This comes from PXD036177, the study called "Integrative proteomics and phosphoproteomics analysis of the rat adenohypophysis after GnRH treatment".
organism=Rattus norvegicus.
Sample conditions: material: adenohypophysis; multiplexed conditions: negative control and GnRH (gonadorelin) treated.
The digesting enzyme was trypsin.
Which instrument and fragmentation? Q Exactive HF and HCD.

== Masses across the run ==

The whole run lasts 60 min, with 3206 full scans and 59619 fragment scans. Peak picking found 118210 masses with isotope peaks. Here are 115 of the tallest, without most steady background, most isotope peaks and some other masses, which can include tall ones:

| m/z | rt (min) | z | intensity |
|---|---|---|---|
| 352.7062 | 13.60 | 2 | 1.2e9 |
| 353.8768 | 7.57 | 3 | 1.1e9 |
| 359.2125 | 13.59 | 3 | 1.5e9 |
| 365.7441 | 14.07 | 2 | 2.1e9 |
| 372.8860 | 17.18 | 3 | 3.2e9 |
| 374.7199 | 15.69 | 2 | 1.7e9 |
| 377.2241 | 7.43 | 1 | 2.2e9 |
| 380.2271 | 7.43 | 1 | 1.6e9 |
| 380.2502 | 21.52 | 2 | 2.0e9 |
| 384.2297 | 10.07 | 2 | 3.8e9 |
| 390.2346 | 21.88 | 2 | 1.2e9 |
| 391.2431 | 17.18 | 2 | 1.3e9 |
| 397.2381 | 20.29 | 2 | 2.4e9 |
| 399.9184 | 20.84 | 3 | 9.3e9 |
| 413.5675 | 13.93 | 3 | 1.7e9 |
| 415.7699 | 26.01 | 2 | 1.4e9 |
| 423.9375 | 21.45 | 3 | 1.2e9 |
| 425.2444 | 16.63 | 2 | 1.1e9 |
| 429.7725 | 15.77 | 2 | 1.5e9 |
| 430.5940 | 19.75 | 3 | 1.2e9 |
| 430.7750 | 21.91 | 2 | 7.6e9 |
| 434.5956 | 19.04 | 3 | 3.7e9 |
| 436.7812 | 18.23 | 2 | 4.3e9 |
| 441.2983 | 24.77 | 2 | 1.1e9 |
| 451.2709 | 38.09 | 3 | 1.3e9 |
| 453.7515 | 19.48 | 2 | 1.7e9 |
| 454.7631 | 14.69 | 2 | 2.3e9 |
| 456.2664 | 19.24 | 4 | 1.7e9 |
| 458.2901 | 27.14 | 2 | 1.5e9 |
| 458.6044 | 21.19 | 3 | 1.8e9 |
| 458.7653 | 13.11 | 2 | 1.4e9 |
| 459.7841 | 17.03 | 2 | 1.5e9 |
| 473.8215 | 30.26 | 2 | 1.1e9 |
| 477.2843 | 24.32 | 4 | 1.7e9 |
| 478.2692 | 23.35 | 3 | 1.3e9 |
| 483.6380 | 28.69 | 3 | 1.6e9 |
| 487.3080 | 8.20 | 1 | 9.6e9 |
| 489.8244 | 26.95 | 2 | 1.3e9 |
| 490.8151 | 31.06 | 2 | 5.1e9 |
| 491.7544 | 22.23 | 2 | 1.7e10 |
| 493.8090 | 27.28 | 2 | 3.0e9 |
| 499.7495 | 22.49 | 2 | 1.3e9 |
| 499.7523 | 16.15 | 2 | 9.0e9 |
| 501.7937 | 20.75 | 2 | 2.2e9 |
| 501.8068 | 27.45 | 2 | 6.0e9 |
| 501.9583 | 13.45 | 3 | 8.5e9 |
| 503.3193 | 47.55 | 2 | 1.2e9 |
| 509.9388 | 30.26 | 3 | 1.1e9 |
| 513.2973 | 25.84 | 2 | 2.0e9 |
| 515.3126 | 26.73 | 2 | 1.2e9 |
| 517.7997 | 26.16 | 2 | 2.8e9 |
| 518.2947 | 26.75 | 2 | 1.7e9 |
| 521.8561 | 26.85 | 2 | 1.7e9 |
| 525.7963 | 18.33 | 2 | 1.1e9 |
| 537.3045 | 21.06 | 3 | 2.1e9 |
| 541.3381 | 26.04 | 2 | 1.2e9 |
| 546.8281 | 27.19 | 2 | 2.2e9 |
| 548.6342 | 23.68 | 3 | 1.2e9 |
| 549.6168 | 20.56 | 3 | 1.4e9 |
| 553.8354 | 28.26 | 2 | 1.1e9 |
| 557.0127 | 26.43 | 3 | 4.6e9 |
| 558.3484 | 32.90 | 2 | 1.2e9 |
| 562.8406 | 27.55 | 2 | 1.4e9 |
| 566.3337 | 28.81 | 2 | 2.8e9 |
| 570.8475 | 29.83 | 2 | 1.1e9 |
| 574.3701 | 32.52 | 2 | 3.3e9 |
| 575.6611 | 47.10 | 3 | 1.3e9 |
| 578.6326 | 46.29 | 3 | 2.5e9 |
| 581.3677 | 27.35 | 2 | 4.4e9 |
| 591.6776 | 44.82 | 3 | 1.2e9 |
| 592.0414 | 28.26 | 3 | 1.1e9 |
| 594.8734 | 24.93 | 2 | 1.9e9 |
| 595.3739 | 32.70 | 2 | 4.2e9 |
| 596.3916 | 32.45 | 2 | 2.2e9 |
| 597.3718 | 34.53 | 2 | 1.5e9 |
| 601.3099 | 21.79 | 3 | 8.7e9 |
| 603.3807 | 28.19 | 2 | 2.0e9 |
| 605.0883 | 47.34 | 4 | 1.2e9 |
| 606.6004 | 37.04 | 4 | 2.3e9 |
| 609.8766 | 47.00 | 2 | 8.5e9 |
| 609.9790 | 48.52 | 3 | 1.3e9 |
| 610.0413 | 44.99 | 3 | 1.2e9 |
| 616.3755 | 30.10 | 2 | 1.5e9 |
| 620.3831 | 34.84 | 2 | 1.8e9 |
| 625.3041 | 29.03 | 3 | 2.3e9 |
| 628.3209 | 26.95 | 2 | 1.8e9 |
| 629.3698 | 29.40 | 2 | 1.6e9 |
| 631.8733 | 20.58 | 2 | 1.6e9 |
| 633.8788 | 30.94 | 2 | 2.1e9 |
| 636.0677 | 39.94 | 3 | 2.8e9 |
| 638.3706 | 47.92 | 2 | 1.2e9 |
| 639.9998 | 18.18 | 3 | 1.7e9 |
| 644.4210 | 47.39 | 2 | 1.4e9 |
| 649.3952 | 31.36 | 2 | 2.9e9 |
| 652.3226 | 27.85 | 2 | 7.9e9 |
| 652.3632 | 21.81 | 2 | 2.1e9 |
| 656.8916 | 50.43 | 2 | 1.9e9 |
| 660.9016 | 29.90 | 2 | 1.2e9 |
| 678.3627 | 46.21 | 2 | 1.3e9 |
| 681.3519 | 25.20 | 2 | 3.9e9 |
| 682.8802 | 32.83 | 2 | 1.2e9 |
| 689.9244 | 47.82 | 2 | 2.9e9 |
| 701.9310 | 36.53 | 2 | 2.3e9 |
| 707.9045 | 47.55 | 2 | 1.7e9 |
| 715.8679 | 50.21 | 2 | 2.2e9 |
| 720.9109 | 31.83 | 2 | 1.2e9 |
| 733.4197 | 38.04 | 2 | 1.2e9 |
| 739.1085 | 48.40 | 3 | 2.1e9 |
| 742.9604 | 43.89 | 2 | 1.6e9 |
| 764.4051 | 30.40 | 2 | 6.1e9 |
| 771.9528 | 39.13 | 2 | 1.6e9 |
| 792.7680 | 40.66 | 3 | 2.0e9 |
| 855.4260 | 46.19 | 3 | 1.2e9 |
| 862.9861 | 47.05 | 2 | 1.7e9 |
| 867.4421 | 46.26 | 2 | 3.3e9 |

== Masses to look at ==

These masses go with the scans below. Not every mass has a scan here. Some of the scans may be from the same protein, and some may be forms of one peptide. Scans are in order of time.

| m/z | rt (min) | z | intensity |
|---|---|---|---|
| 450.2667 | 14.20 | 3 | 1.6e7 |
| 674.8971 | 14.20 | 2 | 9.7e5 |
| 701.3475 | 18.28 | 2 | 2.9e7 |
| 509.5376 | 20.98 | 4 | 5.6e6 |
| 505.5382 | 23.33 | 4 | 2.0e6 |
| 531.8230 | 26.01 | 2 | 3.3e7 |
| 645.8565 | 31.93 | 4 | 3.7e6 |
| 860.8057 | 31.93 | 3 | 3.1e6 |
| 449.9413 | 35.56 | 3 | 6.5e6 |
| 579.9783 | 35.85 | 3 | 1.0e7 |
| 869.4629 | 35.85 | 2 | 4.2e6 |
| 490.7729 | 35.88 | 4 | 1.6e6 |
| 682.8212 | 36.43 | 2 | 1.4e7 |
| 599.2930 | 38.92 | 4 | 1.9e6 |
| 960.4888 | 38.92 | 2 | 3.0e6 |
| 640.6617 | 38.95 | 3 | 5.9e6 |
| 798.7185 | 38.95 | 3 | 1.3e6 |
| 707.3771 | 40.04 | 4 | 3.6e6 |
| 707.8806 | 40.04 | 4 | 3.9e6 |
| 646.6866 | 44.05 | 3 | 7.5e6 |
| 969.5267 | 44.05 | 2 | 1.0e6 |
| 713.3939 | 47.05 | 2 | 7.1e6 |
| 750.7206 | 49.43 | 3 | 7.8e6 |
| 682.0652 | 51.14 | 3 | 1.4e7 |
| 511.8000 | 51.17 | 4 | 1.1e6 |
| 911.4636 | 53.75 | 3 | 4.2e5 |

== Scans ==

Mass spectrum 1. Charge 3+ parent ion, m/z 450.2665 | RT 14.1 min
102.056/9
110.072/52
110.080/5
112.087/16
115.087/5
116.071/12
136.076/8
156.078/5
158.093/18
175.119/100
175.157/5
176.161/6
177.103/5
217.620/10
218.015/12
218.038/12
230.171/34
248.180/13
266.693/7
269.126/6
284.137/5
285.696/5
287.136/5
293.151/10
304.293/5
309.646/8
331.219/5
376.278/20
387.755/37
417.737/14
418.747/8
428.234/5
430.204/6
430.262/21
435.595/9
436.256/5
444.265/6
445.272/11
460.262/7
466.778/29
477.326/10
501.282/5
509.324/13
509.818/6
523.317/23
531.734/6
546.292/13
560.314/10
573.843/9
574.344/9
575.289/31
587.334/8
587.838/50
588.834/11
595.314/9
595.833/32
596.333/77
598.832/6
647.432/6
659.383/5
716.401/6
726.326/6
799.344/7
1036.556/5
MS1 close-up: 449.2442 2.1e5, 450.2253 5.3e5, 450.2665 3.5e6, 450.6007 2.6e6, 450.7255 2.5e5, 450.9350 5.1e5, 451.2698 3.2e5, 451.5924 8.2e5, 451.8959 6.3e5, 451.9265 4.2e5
Best match: [TMT6plex]-TEDK[TMT6plex]IER - secure
From: Family with sequence similarity 120 member C (Fam120c, A0A8I6A052)
Ion assignments: 175.119 y1 | 587.838 b6^2+ | 387.755 y4^2+ | 230.171 cleaved tag | 575.289 b3 | 466.778 b4^2+ | 523.317 b5^2+ | 158.093 y1-NH3 | 112.087 immonium R-NH3 | 445.272 y5^2+ | 102.056 immonium E | 460.262 b2 | 444.265 p-H2O^3+ | 331.219 b1 | 501.282 y6-NH3^2+ | 287.136 y2-NH3

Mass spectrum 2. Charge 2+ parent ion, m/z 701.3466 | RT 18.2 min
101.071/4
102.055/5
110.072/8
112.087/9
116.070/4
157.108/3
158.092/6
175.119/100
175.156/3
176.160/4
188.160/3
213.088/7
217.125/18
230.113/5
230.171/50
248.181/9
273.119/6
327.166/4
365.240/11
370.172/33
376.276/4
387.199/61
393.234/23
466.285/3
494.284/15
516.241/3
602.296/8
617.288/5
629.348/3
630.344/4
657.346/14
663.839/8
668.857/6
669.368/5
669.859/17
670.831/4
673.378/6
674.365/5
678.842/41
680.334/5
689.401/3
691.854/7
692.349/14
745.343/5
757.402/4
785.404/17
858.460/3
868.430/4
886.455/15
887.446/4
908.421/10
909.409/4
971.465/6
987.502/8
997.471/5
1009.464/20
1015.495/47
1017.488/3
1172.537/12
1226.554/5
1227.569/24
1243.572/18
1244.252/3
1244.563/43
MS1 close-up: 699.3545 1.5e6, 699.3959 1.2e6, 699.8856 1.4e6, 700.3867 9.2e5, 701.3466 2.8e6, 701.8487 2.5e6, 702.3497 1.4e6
Best match: [TMT6plex]-YTYQTEPDR - secure
From: AMP deaminase 3 (Ampd3, O09178)
Ion assignments: 175.119 y1 | 387.199 y3 | 230.171 cleaved tag | 1015.495 b6 | 370.172 y3-NH3 | 1227.569 b8 | 393.234 b1 | 1009.464 y8 | 785.404 b4 | 886.455 b5 | 494.284 b2 | 692.349 p-H2O^2+ | 657.346 b3 | 365.240 a1 | 908.421 y7 | 112.087 immonium R-NH3 | 987.502 a6 | 213.088 int PD | 158.092 y1-NH3 | 273.119 y2-NH3 | 745.343 y6 | 617.288 y5 | 230.113 int QT | 997.471 b6-H2O | 102.055 immonium E | 868.430 b5-H2O | 101.071 immonium Q | 157.108 y1-H2O | 466.285 a2 | 516.241 y4 | 858.460 a5 | 629.348 a3

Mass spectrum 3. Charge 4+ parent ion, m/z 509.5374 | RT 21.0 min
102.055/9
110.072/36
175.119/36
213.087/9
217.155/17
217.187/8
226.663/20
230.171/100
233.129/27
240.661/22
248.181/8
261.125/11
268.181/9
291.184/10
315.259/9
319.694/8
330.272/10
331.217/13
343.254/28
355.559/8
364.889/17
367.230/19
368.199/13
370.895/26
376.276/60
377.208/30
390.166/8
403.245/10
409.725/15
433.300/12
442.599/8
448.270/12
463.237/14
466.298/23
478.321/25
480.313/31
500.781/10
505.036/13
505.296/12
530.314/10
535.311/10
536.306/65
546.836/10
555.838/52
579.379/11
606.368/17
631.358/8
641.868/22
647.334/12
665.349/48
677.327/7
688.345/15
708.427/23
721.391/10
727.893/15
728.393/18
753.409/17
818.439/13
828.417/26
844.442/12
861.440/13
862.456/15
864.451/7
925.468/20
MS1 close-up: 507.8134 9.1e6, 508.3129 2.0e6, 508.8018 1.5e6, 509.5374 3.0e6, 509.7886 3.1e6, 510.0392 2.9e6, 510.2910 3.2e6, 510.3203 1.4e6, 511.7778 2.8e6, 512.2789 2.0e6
Best match: [TMT6plex]-IHTGDK[TMT6plex]PYEC[Carbamidomethyl]K[TMT6plex] - secure
From: Zinc finger protein 260 (Znf260, Q62981)
Ion assignments: 230.171 cleaved tag | 536.306 y2 | 376.276 y1 | 555.838 b6^2+ | 665.349 y3 | 110.072 immonium H | 480.313 b2 | 377.208 b5^2+ | 343.254 b1 | 233.129 int PY-CO | 370.895 b6^3+ | 828.417 y4 | 240.661 b2^2+ | 641.868 y6^2+ | 925.468 y5 | 728.393 y8^2+ iso1 | 753.409 b5 | 727.893 y8^2+ | 463.237 y5^2+ | 368.199 b5-H2O^2+ | 505.036 p-H2O^4+ | 647.334 y3-H2O | 261.125 int PY | 546.836 b6-H2O^2+ | 403.245 b7^3+ | 530.314 int GDK[TMT6plex] | 291.184 b3^2+ | 315.259 a1 | 102.055 immonium E | 631.358 int TGDK[TMT6plex] | 390.166 int PYE | 319.694 b4^2+

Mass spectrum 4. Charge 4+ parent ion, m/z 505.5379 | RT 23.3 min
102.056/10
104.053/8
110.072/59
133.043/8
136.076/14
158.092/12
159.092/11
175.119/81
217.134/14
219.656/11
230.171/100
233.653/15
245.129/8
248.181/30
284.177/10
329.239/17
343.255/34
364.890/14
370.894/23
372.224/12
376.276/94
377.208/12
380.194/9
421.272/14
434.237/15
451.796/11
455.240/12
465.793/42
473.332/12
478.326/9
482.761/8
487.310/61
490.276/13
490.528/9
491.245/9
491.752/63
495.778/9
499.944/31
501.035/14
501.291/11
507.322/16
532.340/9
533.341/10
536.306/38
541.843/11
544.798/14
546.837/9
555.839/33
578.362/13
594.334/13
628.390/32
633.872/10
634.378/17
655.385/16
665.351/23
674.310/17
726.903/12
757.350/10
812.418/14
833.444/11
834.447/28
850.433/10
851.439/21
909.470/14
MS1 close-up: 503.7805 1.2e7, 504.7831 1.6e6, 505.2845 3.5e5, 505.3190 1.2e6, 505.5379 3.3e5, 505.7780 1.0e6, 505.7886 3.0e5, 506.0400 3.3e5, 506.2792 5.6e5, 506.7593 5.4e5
Best match: [TMT6plex]-VHTGEK[TMT6plex]PFEC[Carbamidomethyl]K[TMT6plex] - probable
From: a variant or close relative of Zinc finger protein 260 (Znf260, Q62981)
Ion assignments: 230.171 cleaved tag | 376.276 y1 | 110.072 immonium H | 536.306 y2 | 555.839 b6^2+ | 370.894 b6^3+ | 665.351 y3 | 329.239 b1 | 233.653 b2^2+ | 909.470 y5 | 812.418 y4 | 501.035 p-H2O^4+ | 726.903 y8^2+ | 377.208 b5^2+ | 455.240 y5^2+ | 501.291 p-H2O^4+ iso1 | 284.177 b3^2+ | 102.056 immonium E | 633.872 y6^2+ | 546.837 b6-H2O^2+ | 133.043 immonium C(cam)

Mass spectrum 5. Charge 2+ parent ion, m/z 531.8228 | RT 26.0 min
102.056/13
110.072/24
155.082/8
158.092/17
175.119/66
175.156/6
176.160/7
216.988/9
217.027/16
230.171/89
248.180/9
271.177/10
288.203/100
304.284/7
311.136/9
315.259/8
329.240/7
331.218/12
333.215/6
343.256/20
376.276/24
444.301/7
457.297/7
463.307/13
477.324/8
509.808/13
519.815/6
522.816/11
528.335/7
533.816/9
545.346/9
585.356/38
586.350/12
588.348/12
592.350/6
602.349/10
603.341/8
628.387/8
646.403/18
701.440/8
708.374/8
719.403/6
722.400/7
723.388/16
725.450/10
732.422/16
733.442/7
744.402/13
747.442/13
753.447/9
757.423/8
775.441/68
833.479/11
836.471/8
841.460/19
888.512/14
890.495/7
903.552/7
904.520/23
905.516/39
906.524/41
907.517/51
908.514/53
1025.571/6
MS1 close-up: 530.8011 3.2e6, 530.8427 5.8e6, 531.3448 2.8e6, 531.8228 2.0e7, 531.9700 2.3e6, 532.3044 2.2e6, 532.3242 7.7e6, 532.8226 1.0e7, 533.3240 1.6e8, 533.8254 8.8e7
Best match: [TMT6plex]-TLTTELR - secure
From: Trimethyllysine dioxygenase, mitochondrial (Tmlhe, Q91ZW6)
Ion assignments: 288.203 y2 | 230.171 cleaved tag | 775.441 b5 | 175.119 y1 | 646.403 b4 | 158.092 y1-NH3 | 732.422 y6 | 888.512 b6 | 102.056 immonium E | 747.442 a5 | 331.218 b1 | 522.816 p-H2O^2+ | 271.177 y2-NH3 | 545.346 b3 | 757.423 b5-H2O | 628.387 b4-H2O | 444.301 b2

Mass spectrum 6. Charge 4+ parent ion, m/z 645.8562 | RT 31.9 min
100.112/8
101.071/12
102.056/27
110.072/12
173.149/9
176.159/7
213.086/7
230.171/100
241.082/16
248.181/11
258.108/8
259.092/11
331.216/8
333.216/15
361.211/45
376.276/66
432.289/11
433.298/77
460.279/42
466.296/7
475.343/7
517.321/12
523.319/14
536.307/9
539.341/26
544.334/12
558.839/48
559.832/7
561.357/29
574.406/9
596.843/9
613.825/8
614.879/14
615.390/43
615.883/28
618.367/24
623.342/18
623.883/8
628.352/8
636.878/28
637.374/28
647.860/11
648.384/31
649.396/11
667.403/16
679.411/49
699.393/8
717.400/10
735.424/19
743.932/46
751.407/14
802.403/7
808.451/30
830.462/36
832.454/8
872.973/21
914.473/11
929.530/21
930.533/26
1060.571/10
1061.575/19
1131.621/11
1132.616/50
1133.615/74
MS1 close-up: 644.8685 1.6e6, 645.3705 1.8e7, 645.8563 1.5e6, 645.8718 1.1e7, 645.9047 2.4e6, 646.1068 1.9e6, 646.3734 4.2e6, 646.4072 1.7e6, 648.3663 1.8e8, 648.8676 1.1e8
Best match: [TMT6plex]-K[TMT6plex]ETVEAIQEEETSSQGK[TMT6plex] - secure
From: Dedicator of cytokinesis 11 (Dock11, A0A0G2JV16)
Ion assignments: 230.171 cleaved tag | 433.298 y2 | 376.276 y1 | 679.411 b8^2+ | 558.839 b6^2+ | 743.932 b9^2+ | 648.384 y4 | 808.451 b10^2+ | 561.357 y3 | 102.056 immonium E | 872.973 b11^2+ | 735.424 y5 | 523.319 b5^2+ | 544.334 y3-NH3 | 101.071 immonium Q

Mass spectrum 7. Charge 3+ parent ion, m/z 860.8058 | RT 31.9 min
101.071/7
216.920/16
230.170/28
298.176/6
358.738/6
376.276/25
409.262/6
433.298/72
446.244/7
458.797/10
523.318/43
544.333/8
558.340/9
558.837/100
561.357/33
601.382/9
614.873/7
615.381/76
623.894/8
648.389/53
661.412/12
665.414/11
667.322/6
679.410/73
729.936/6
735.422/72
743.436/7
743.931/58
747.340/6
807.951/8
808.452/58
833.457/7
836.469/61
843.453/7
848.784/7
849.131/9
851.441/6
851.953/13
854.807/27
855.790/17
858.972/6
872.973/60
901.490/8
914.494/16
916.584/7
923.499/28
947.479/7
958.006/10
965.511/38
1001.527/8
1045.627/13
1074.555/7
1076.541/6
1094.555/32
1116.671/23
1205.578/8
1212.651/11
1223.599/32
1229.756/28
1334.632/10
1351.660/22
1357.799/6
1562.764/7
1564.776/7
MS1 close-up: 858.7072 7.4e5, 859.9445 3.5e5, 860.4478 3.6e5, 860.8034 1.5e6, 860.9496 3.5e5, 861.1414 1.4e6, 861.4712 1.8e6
The same neutral mass as scan 6, in a different charge state and at about the same time. Shared peaks include that scan's b9^2+, b10^2+, b11^2+, y1, y2, y3, y4 and y5.
Best match: [TMT6plex]-K[TMT6plex]ETVEAIQEEETSSQGK[TMT6plex] - secure
From: Dedicator of cytokinesis 11 (Dock11, A0A0G2JV16)
Ion assignments: 558.837 b6^2+ | 615.381 b7^2+ | 679.410 b8^2+ | 735.422 y5 | 433.298 y2 | 836.469 y6 | 872.973 b11^2+ | 743.931 b9^2+ | 808.452 b10^2+ | 648.389 y4 | 523.318 b5^2+ | 965.511 y7 | 561.357 y3 | 1094.555 y8 | 1223.599 y9 | 230.170 cleaved tag | 1229.756 b7 | 923.499 b12^2+ | 854.807 p-H2O^3+ | 376.276 y1 | 1116.671 b6 | 1351.660 y10 | 914.494 b12-H2O^2+ | 1045.627 b5 | 1334.632 y10-NH3 | 458.797 b4^2+ | 958.006 b13-H2O^2+ | 544.333 y3-NH3 | 1205.578 y9-H2O | 1001.527 b14-H2O^2+ | 1074.555 b15^2+ | 101.071 immonium Q | 916.584 b4 | 1357.799 b8 | 667.322 y10-H2O^2+ | 358.738 b2^2+ | 1076.541 y8-H2O | 409.262 b3^2+

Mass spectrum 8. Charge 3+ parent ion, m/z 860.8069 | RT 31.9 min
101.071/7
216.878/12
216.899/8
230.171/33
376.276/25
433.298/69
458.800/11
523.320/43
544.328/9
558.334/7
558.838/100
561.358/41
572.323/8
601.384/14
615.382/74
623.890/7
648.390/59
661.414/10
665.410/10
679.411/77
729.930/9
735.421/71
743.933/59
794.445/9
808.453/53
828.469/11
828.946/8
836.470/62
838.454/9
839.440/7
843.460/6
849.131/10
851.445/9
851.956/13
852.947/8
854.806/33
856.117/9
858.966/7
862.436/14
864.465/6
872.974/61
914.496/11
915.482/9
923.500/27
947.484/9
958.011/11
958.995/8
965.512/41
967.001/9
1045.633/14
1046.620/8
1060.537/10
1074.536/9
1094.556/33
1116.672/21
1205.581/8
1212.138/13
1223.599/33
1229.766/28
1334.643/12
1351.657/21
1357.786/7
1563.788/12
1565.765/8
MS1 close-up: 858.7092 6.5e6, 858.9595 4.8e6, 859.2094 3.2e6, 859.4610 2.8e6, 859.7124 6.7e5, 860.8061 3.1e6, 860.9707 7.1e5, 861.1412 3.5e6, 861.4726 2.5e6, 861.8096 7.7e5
The same neutral mass as scan 6, in a different charge state and at about the same time. Shared peaks include scan 6's b9^2+, b10^2+, b11^2+, y1, y2, y3, y4 and y5.
Best match: [TMT6plex]-K[TMT6plex]ETVEAIQEEETSSQGK[TMT6plex] - secure
From: Dedicator of cytokinesis 11 (Dock11, A0A0G2JV16)
Ion assignments: 558.838 b6^2+ | 679.411 b8^2+ | 615.382 b7^2+ | 735.421 y5 | 433.298 y2 | 836.470 y6 | 872.974 b11^2+ | 743.933 b9^2+ | 648.390 y4 | 808.453 b10^2+ | 523.320 b5^2+ | 561.358 y3 | 965.512 y7 | 854.806 p-H2O^3+ | 1094.556 y8 | 1223.599 y9 | 230.171 cleaved tag | 923.500 b12^2+ | 376.276 y1 | 1351.657 y10 | 1116.672 b6 | 1045.633 b5 | 1334.643 y10-NH3 | 914.496 b12-H2O^2+ | 958.011 b13-H2O^2+ | 458.800 b4^2+ | 544.328 y3-NH3 | 1205.581 y9-H2O | 101.071 immonium Q | 864.465 b11-NH3^2+

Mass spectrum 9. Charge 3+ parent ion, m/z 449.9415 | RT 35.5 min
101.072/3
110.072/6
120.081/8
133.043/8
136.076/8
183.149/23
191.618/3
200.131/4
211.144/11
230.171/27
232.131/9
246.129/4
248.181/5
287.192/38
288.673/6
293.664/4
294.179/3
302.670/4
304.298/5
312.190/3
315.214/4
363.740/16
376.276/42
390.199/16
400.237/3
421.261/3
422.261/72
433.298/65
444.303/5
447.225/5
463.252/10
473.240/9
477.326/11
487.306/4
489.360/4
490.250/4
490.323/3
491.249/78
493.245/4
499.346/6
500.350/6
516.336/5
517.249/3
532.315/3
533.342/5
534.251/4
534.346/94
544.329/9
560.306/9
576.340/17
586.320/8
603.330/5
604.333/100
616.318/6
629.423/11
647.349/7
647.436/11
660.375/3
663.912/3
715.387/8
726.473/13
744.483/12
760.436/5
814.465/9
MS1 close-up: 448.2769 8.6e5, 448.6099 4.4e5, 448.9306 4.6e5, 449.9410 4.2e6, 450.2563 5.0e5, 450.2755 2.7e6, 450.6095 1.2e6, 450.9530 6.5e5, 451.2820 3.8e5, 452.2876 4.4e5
Best match: [TMT6plex]-C[Carbamidomethyl]TLPLTGK[TMT6plex] - secure
From: Succinyl-CoA:3-ketoacid coenzyme A transferase 1, mitochondrial (Oxct1, B2GV06)
Ion assignments: 604.333 b3 | 534.346 y3 | 491.249 b2 | 433.298 y2 | 376.276 y1 | 230.171 cleaved tag | 183.149 int LP-CO | 576.340 a3 | 390.199 b1 | 363.740 y5-H2O^2+ | 726.473 y5-H2O | 744.483 y5 | 211.144 int LP | 629.423 y4-H2O | 647.436 y4 | 463.252 a2 | 473.240 b2-H2O | 814.465 b5 | 586.320 b3-H2O | 133.043 immonium C(cam) | 516.336 y3-H2O | 315.214 y4-H2O^2+ | 312.190 int TLP

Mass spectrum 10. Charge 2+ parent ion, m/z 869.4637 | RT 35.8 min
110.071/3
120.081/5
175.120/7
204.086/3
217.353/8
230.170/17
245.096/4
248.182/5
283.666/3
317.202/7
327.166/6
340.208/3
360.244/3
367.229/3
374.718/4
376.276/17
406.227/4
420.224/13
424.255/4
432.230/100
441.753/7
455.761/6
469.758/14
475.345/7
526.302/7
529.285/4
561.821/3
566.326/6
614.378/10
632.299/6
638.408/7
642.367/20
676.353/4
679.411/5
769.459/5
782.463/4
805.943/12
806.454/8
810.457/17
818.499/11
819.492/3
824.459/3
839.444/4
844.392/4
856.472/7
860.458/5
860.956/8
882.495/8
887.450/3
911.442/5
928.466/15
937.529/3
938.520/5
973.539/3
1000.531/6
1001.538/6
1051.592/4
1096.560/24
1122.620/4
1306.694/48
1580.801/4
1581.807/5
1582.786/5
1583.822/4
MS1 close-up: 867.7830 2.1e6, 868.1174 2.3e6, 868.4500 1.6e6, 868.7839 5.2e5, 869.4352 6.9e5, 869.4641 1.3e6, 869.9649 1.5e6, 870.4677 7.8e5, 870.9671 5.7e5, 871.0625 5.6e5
Best match: [TMT6plex]-SDPLPAPPQC[Carbamidomethyl]ALSR - probable
From: Family with sequence similarity 120 member C (Fam120c, A0A8I6A052)
Ion assignments: 432.230 b2 | 1306.694 y12 | 1096.560 y10 | 642.367 b4 | 230.170 cleaved tag | 810.457 b6 | 928.466 y8 | 860.956 p-NH3^2+ | 175.120 y1 | 317.202 b1 | 911.442 y8-NH3 | 860.458 p-H2O^2+ | 782.463 a6 | 529.285 b3
Further peaks fit a co-eluting peptide: [TMT6plex]-QAHLC[Carbamidomethyl]VLASNC[Carbamidomethyl]DEPM[Oxidation]YVK[TMT6plex], charge 3, m/z 870.44; its peaks: 376.276 y1 | 475.345 y2 | 566.326 b3 | 638.408 y3 | 679.411 b4 | 839.444 b5 | 882.495 y5 | 1051.592 b7

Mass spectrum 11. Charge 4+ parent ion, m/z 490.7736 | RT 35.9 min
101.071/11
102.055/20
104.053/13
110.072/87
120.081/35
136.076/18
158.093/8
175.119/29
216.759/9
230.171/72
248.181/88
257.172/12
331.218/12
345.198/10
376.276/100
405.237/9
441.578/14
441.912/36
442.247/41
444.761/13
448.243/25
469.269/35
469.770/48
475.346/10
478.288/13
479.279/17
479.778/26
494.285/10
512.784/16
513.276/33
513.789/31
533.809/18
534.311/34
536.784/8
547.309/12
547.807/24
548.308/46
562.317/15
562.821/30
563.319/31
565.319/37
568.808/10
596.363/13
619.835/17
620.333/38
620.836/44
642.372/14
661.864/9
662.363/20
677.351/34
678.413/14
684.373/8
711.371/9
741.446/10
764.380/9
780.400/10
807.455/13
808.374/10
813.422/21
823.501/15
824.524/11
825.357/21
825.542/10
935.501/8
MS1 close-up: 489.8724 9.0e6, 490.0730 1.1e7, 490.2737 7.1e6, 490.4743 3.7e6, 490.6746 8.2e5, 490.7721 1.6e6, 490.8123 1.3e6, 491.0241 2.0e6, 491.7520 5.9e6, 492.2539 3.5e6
Best match: [TMT6plex]-TFSLEQHFVEHK[TMT6plex] - secure
From: Zinc finger protein 260 (Znf260, Q62981)
Ion assignments: 376.276 y1 | 110.072 immonium H | 230.171 cleaved tag | 565.319 b3 | 120.081 immonium F | 102.055 immonium E | 642.372 y3 | 444.761 y5^2+ | 478.288 b2 | 807.455 b5 | 257.172 y2^2+ | 547.309 b3-H2O | 331.218 b1 | 101.071 immonium Q | 741.446 y4 | 568.808 y7-NH3^2+ | 935.501 b6 | 536.784 b7^2+

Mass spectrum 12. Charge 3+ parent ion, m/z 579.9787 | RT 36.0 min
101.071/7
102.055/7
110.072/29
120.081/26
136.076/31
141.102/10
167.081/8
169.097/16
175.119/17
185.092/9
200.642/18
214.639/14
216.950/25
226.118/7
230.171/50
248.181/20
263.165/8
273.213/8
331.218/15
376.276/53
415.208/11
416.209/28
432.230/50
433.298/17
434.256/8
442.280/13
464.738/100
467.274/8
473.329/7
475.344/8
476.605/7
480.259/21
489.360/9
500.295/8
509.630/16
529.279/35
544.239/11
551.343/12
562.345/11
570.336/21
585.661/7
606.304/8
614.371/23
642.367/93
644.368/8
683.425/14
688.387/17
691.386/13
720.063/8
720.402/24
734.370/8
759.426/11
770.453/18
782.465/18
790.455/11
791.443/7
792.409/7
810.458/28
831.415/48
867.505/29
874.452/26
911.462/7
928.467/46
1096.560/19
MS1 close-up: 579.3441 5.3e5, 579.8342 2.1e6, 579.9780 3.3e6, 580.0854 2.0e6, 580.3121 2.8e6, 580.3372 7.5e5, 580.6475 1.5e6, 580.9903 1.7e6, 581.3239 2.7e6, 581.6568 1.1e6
The same neutral mass as scan 10, at another charge and at about the same time. The peaks in common include that scan's b2, b3, b4, b6, y1, y8 and y10.
Best match: [TMT6plex]-SDPLPAPPQC[Carbamidomethyl]ALSR - secure
From: Family with sequence similarity 120 member C (Fam120c, A0A8I6A052)
Ion assignments: 464.738 y8^2+ | 642.367 b4 | 432.230 b2 | 230.171 cleaved tag | 831.415 y7 | 928.467 y8 | 529.279 b3 | 416.209 y7^2+ | 810.458 b6 | 614.371 a4 | 1096.560 y10 | 782.465 a6 | 175.119 y1 | 734.370 y6 | 606.304 y5 | 101.071 immonium Q

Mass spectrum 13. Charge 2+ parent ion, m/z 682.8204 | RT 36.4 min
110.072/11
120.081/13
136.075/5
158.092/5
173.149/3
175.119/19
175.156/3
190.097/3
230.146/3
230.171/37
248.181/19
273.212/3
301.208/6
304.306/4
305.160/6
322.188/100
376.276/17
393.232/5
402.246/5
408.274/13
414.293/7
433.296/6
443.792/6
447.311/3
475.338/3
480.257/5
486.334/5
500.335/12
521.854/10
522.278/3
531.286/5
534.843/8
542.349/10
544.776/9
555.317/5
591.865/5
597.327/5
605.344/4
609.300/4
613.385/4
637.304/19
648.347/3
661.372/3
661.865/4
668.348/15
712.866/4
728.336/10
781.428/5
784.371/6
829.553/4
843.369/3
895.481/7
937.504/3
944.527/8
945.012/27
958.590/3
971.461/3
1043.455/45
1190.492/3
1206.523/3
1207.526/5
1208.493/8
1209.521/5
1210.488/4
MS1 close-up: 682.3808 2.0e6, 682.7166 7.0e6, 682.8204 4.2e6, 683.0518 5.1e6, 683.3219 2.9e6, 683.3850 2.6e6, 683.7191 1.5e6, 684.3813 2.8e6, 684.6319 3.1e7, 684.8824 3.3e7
Best match: [TMT6plex]-YEDFSGDFR - secure
From: Dedicator of cytokinesis 11 (Dock11, A0A0G2JV16)
Ion assignments: 322.188 y2 | 1043.455 b7 | 230.171 cleaved tag | 637.304 b3 | 175.119 y1 | 120.081 immonium F | 728.336 y6 | 305.160 y2-NH3 | 784.371 b4 | 158.092 y1-NH3 | 393.232 b1 | 136.075 immonium Y | 843.369 y7 | 522.278 b2

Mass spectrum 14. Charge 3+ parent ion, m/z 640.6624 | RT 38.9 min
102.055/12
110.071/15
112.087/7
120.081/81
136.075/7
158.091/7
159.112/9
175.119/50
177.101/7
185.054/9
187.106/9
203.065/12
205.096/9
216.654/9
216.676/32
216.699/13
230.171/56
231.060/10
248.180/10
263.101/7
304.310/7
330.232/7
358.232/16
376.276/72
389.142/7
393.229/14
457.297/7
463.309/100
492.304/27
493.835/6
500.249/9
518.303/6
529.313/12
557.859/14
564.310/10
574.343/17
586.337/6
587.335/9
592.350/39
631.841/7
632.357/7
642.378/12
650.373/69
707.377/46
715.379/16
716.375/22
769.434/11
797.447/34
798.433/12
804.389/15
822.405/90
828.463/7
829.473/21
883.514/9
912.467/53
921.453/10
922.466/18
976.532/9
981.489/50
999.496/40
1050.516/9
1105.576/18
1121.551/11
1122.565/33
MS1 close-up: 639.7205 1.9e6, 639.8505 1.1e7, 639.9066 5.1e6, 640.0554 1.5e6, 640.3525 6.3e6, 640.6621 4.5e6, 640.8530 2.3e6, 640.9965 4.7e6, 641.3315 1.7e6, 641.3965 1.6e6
Best match: [TMT6plex]-YVTGFDSVDDESK[TMT6plex] - secure
From: AMP deaminase 3 (Ampd3, O09178)
Ion assignments: 463.309 y2 | 822.405 y5 | 120.081 immonium F | 376.276 y1 | 650.373 b4 | 230.171 cleaved tag | 912.467 b6 | 981.489 b7-H2O | 707.377 y4 | 999.496 b7 | 592.350 y3 | 797.447 b5 | 492.304 b2 | 574.343 y3-H2O | 804.389 y5-H2O | 393.229 b1 | 102.055 immonium E | 203.065 int DS | 231.060 int DD | 159.112 int SV-CO | 185.054 int DS-H2O | 187.106 int SV | 205.096 int GF | 136.075 immonium Y | 177.101 int GF-CO | 263.101 int FD | 632.357 b4-H2O

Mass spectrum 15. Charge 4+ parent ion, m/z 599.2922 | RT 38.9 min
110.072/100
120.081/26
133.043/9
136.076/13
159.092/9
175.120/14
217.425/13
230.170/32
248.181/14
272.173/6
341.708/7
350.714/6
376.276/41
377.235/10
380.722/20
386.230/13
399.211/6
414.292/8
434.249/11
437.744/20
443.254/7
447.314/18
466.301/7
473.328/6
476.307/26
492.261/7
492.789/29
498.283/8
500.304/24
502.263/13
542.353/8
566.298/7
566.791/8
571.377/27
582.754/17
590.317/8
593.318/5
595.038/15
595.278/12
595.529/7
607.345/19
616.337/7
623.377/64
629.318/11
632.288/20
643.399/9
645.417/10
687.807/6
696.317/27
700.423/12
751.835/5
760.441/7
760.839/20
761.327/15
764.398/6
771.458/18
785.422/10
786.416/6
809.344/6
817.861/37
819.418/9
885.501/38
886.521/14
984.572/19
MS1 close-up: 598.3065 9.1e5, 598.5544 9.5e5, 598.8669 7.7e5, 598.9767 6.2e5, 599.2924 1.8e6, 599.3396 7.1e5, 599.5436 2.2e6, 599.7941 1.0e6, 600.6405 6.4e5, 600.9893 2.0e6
Best match: [TMT6plex]-FVFHNEQVYC[Carbamidomethyl]PDC[Carbamidomethyl]AK[TMT6plex] with a sodium ion in place of a proton (+21.982 Da) (unlocalised) - probable
From: Four and a half LIM domains protein 1 (Fhl1, Q9WUH4)
Ion assignments: 110.072 immonium H | 623.377 b3 | 376.276 y1 | 817.861 y11^2+ | 230.170 cleaved tag | 696.317 y9^2+ | 476.307 b2 | 120.081 immonium F | 437.744 b5^2+ | 760.839 y10^2+ | 380.722 b4^2+ | 632.288 y8^2+ | 607.345 y3 | 447.314 y2 | 582.754 y7^2+ | 595.038 p-NH3^4+ | 136.076 immonium Y | 502.263 b6^2+ | 377.235 b1 | 133.043 immonium C(cam) | 590.317 y3-NH3 | 566.298 b7^2+ | 760.441 b4 | 809.344 y11-NH3^2+ | 687.807 y9-NH3^2+ | 751.835 y10-H2O^2+

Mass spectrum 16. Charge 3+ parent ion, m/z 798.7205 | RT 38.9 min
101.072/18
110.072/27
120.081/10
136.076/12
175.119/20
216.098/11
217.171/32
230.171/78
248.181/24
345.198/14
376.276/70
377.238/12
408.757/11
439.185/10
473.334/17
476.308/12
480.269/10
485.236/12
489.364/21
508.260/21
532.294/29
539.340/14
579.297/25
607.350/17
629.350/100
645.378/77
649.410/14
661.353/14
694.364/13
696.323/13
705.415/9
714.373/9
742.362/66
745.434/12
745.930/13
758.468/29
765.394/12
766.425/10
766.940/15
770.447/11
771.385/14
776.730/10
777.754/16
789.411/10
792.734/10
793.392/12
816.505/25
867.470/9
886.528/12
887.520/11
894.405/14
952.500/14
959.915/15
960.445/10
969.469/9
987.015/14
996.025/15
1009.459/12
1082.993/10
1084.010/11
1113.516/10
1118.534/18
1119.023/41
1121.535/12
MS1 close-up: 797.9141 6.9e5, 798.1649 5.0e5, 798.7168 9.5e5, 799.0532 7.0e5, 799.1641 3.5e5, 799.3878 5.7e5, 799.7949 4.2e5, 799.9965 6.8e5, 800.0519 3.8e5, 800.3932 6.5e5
Best match: no reliable match

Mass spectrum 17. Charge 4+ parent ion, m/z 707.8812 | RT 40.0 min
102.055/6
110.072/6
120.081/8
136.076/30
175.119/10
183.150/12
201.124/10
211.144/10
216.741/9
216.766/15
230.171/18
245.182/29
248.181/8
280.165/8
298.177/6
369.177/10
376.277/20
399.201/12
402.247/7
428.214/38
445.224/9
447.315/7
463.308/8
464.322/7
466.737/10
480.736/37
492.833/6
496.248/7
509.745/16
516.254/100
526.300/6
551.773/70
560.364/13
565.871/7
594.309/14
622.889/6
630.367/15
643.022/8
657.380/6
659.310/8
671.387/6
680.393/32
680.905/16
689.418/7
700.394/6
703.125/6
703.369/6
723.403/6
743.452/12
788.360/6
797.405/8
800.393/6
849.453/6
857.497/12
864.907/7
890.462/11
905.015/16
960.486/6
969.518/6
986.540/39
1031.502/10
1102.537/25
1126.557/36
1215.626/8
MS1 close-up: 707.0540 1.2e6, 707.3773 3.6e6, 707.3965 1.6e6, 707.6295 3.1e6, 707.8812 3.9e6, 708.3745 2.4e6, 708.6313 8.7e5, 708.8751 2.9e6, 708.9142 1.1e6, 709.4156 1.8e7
Best match: [TMT6plex]-C[Carbamidomethyl]LDRDEPAK[TMT6plex]PTLALEYTYGR with an M+2 precursor - outside chance
From: Cytoplasmic dynein 2 light intermediate chain 1 (Dync2li1, Q6AY43), if the peptide is right
Ion assignments: 680.393 b14^3+ | 136.076 immonium Y | 230.171 cleaved tag | 509.745 b6^2+ | 905.015 y14^2+ | 175.119 y1 | 445.224 b5^2+ | 659.310 y5 | 496.248 y4 | 102.055 immonium E | 723.403 b15^3+ | 969.518 y15^2+ | 703.125 p-NH3^4+ | 788.360 y6

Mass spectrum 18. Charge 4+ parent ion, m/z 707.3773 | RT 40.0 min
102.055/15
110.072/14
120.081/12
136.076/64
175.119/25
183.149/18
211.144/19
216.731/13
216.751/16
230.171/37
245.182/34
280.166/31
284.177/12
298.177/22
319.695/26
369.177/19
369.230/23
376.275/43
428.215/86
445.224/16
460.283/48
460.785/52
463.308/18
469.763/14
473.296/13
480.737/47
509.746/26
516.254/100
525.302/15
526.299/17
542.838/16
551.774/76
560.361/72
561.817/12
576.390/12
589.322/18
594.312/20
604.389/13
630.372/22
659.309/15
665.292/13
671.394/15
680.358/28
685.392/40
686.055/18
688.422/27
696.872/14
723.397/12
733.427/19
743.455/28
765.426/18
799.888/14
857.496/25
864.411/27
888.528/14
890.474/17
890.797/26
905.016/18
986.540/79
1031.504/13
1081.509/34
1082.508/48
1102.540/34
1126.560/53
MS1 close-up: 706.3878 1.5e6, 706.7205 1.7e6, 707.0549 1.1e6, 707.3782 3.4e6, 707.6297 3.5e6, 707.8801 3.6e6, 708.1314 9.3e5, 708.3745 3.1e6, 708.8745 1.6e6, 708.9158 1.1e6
Best match: unknown

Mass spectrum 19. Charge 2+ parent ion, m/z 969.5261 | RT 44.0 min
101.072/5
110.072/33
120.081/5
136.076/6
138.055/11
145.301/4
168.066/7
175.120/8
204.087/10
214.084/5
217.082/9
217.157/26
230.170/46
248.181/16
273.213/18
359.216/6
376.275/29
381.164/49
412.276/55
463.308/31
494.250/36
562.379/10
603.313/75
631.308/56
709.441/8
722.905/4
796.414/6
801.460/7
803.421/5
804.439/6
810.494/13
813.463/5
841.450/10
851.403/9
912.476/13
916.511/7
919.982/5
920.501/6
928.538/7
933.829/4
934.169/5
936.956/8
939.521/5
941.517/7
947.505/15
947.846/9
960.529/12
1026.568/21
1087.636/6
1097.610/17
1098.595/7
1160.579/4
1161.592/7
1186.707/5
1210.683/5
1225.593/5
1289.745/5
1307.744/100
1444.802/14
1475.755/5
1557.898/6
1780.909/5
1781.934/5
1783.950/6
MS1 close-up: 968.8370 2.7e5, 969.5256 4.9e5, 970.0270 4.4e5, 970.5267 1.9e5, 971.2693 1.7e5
Best match: [TMT6plex]-C[Trioxidation]LHPLASETFVSK[TMT6plex] - probable
From: Four and a half LIM domains protein 1 (Fhl1, Q9WUH4)
Ion assignments: 1307.744 y10 | 603.313 a3 | 631.308 b3 | 381.164 b1 | 230.170 cleaved tag | 494.250 b2 | 110.072 immonium H | 463.308 y2 | 376.275 y1 | 1026.568 y7 | 1097.610 y8 | 1444.802 y11 | 810.494 y5 | 912.476 b6 | 960.529 p-H2O^2+ | 841.450 b5 | 562.379 y3 | 217.082 int SE | 709.441 y4 | 1557.898 y12 | 1475.755 b11 | 939.521 y6 | 1210.683 y9 | 120.081 immonium F | 1289.745 y10-H2O | 722.905 y11^2+

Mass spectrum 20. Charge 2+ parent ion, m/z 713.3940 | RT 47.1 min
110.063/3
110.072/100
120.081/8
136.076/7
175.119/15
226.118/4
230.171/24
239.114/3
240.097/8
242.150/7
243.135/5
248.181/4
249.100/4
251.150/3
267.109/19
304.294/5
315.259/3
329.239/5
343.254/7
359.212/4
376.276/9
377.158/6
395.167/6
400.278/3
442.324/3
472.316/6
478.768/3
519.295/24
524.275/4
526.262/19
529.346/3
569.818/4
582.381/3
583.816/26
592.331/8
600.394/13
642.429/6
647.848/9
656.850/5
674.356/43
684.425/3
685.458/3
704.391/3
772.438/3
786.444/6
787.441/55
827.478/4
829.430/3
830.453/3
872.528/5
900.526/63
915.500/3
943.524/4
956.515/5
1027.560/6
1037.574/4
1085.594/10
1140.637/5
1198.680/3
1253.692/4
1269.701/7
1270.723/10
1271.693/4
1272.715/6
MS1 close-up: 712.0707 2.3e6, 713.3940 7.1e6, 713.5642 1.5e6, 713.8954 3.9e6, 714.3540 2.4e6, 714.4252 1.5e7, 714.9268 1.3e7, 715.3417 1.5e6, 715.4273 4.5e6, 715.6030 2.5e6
Best match: [TMT6plex]-ELSDIIHEQI - probable; else [TMT6plex]-ELSDIIHEQL - outside chance
I/L variants: identical fragment masses.
From: Dedicator of cytokinesis 11 (Dock11, A0A0G2JV16)
Ion assignments under the best match: 110.072 immonium H | 900.526 b6 | 787.441 b5 | 674.356 b4 | 583.816 b8^2+ | 230.171 cleaved tag | 519.295 b7^2+ | 267.109 int HE | 526.262 y4 | 647.848 b9^2+ | 242.150 y2-H2O | 395.167 int HEQ | 377.158 int HEQ-H2O | 243.135 y2-NH3 | 872.528 a6 | 1037.574 b7 | 249.100 int HE-H2O | 359.212 b1 | 704.391 p-H2O^2+ | 251.150 int IH | 239.114 int HE-CO

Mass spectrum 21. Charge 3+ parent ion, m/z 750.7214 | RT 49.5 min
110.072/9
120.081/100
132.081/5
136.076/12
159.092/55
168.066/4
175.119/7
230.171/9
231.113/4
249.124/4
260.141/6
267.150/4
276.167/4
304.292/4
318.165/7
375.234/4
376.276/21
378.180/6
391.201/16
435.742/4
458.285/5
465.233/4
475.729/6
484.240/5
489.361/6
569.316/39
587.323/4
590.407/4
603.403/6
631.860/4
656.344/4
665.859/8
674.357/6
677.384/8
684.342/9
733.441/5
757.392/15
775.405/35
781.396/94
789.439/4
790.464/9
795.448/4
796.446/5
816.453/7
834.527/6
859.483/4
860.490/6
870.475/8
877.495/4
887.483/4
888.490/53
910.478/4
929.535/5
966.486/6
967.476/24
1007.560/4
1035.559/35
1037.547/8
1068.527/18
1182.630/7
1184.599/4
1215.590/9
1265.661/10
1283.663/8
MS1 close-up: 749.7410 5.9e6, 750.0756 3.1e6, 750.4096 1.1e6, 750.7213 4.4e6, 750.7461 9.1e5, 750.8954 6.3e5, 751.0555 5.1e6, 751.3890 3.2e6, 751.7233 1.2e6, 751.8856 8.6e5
Best match: [TMT6plex]-LDESTLFFTWPDGHVTR - secure
From: Trimethyllysine dioxygenase, mitochondrial (Tmlhe, Q91ZW6)
Ion assignments: 120.081 immonium F | 781.396 y7 | 159.092 immonium W | 888.490 b6 | 569.316 y5 | 775.405 b5 | 1035.559 b7 | 967.476 y8 | 1068.527 y9 | 391.201 y7^2+ | 757.392 b5-H2O | 1265.661 b9-H2O | 1215.590 y10 | 684.342 y6 | 230.171 cleaved tag | 110.072 immonium H | 1283.663 b9 | 870.475 b6-H2O | 175.119 y1 | 1182.630 b8 | 674.357 b4 | 860.490 a6 | 475.729 y8-NH3^2+ | 458.285 b2 | 484.240 y8^2+ | 249.124 int FT | 276.167 y2 | 656.344 b4-H2O | 587.323 b3 | 1007.560 a7 | 231.113 int FT-H2O | 375.234 y3

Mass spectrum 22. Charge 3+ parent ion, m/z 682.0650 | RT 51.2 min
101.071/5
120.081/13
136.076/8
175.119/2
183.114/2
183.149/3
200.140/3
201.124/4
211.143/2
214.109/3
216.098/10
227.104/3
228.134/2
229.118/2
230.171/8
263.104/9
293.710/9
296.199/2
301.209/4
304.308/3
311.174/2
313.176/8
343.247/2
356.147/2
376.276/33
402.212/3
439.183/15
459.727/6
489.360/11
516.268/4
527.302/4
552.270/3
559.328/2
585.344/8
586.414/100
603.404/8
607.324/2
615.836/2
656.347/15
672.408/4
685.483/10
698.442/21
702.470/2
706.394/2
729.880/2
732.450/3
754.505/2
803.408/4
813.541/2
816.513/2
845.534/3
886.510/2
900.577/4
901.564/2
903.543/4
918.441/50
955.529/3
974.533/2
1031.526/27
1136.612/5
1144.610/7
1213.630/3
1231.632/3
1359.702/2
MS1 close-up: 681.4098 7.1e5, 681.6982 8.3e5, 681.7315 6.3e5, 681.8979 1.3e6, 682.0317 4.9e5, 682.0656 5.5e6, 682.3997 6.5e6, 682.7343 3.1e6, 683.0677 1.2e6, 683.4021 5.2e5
Best match: [TMT6plex]-APEEFDLLSQVPLK[TMT6plex] - secure
From: Trimethyllysine dioxygenase, mitochondrial (Tmlhe, Q91ZW6)
Ion assignments: 586.414 y3 | 918.441 b6 | 376.276 y1 | 1031.526 b7 | 656.347 b4 | 120.081 immonium F | 489.360 y2 | 216.098 int SQ | 685.483 y4 | 293.710 y3^2+ | 263.104 int FD | 230.171 cleaved tag | 1144.610 b8 | 101.071 immonium Q | 900.577 y6 | 527.302 b3 | 803.408 b5 | 301.209 b1 | 201.124 int LS | 183.149 int PL-CO | 227.104 int PE | 1231.632 b9 | 200.140 int QV-CO | 1213.630 b9-H2O | 1359.702 b10 | 813.541 y5 | 356.147 int PEE | 183.114 int LS-H2O | 343.247 y4^2+ | 211.143 int PL | 228.134 int QV | 229.118 int DL

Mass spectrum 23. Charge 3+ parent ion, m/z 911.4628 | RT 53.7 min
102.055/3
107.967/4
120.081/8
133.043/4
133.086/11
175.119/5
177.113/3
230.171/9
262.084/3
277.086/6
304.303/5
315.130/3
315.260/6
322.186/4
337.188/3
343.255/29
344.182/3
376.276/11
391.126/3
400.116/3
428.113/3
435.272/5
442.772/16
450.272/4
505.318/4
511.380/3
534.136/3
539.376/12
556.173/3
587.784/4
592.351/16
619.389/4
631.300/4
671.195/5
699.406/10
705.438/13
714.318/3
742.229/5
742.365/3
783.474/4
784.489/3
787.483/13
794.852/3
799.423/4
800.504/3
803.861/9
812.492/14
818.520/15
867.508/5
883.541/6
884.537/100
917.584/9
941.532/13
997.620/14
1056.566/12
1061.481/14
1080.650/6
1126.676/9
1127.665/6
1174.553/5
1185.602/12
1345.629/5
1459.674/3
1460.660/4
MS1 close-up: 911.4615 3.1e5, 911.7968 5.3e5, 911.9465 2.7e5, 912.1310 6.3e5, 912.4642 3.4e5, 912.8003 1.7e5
Best match: [TMT6plex]-IPVC[Carbamidomethyl]IEDEC[Carbamidomethyl]NM[Oxidation]ELPPAALLFR - secure
From: Family with sequence similarity 120 member C (Fam120c, A0A8I6A052)
Ion assignments: 884.537 y8 | 343.255 b1 | 442.772 y8^2+ | 812.492 b5 | 997.620 y9 | 787.483 y7 | 941.532 b6 | 539.376 b3 | 1185.602 b8 | 1056.566 b7 | 699.406 b4 | 230.171 cleaved tag | 120.081 immonium F | 277.086 int M[Oxidation]E | 315.260 a1 | 1345.629 b9 | 435.272 y3 | 867.508 y8-NH3 | 175.119 y1 | 133.043 immonium C(cam) | 450.272 int PPAAL | 619.389 y5 | 322.186 y2 | 1459.674 b10 | 337.188 int PPAA | 391.126 int NM[Oxidation]E | 102.055 immonium E | 511.380 a3 | 262.084 int NM[Oxidation] | 714.318 int PVC[Carbamidomethyl]IED

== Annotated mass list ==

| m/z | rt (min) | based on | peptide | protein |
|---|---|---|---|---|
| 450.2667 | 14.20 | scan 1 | [TMT6plex]-TEDK[TMT6plex]IER | Fam120c |
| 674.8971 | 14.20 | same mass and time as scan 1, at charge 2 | [TMT6plex]-TEDK[TMT6plex]IER | Fam120c |
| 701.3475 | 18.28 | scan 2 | [TMT6plex]-YTYQTEPDR | Ampd3 |
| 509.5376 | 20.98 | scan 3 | [TMT6plex]-IHTGDK[TMT6plex]PYEC[Carbamidomethyl]K[TMT6plex] | Znf260 |
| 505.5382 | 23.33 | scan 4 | [TMT6plex]-VHTGEK[TMT6plex]PFEC[Carbamidomethyl]K[TMT6plex] | a variant or close relative of Znf260 |
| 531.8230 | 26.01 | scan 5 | [TMT6plex]-TLTTELR | Tmlhe |
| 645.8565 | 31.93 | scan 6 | [TMT6plex]-K[TMT6plex]ETVEAIQEEETSSQGK[TMT6plex] | Dock11 |
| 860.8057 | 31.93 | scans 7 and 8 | [TMT6plex]-K[TMT6plex]ETVEAIQEEETSSQGK[TMT6plex] | Dock11 |
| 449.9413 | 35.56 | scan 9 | [TMT6plex]-C[Carbamidomethyl]TLPLTGK[TMT6plex] | Oxct1 |
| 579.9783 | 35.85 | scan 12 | [TMT6plex]-SDPLPAPPQC[Carbamidomethyl]ALSR | Fam120c |
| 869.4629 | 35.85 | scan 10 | [TMT6plex]-SDPLPAPPQC[Carbamidomethyl]ALSR | Fam120c |
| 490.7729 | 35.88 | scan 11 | [TMT6plex]-TFSLEQHFVEHK[TMT6plex] | Znf260 |
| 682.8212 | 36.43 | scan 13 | [TMT6plex]-YEDFSGDFR | Dock11 |
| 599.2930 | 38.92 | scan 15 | [TMT6plex]-FVFHNEQVYC[Carbamidomethyl]PDC[Carbamidomethyl]AK[TMT6plex], carrying a sodium ion in place of a proton (+21.982 Da) at an undetermined site | Fhl1 |
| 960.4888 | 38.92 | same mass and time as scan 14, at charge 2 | [TMT6plex]-YVTGFDSVDDESK[TMT6plex] | Ampd3 |
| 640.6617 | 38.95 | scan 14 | [TMT6plex]-YVTGFDSVDDESK[TMT6plex] | Ampd3 |
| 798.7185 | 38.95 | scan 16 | unassigned | - |
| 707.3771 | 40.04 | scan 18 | unassigned | - |
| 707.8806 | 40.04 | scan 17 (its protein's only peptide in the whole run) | [TMT6plex]-C[Carbamidomethyl]LDRDEPAK[TMT6plex]PTLALEYTYGR with an M+2 precursor (only a guess) | Dync2li1, if the peptide is right (rests on one peptide) |
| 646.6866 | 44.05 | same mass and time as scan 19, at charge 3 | [TMT6plex]-C[Trioxidation]LHPLASETFVSK[TMT6plex] | Fhl1 |
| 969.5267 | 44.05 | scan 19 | [TMT6plex]-C[Trioxidation]LHPLASETFVSK[TMT6plex] | Fhl1 |
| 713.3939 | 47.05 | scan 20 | [TMT6plex]-ELSDIIHEQI | Dock11 |
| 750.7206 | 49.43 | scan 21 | [TMT6plex]-LDESTLFFTWPDGHVTR | Tmlhe |
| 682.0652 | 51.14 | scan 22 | [TMT6plex]-APEEFDLLSQVPLK[TMT6plex] | Tmlhe |
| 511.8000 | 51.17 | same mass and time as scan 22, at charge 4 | [TMT6plex]-APEEFDLLSQVPLK[TMT6plex] | Tmlhe |
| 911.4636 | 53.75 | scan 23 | [TMT6plex]-IPVC[Carbamidomethyl]IEDEC[Carbamidomethyl]NM[Oxidation]ELPPAALLFR | Fam120c |

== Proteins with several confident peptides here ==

- Scans 1, 10, 12 and 23: 3 peptides of Family with sequence similarity 120 member C (Fam120c, A0A8I6A052). These scans cover residues 523-529, 768-788 and 1179-1192 of its 1229 residues.
- Scans 2 and 14: 2 peptides of AMP deaminase 3 (Ampd3, O09178). These scans cover residues 333-341 and 517-529 of its 765 residues.
- Scans 3, 4 and 11: 3 peptides of Zinc finger protein 260 (Znf260, Q62981) or of its close relatives.
- Scans 5, 21 and 22: 3 peptides of Trimethyllysine dioxygenase, mitochondrial (Tmlhe, Q91ZW6). These scans cover residues 111-127, 285-298 and 358-364 of its 421 residues.
- Scans 6, 7, 8, 13 and 20: 3 peptides of Dedicator of cytokinesis 11 (Dock11, A0A0G2JV16). These scans cover residues 119-127, 283-299 and 2039-2048 of its 2086 residues.
- Scans 15 and 19: 2 peptides of Four and a half LIM domains protein 1 (Fhl1, Q9WUH4). These scans cover residues 71-83 and 264-278 of its 280 residues.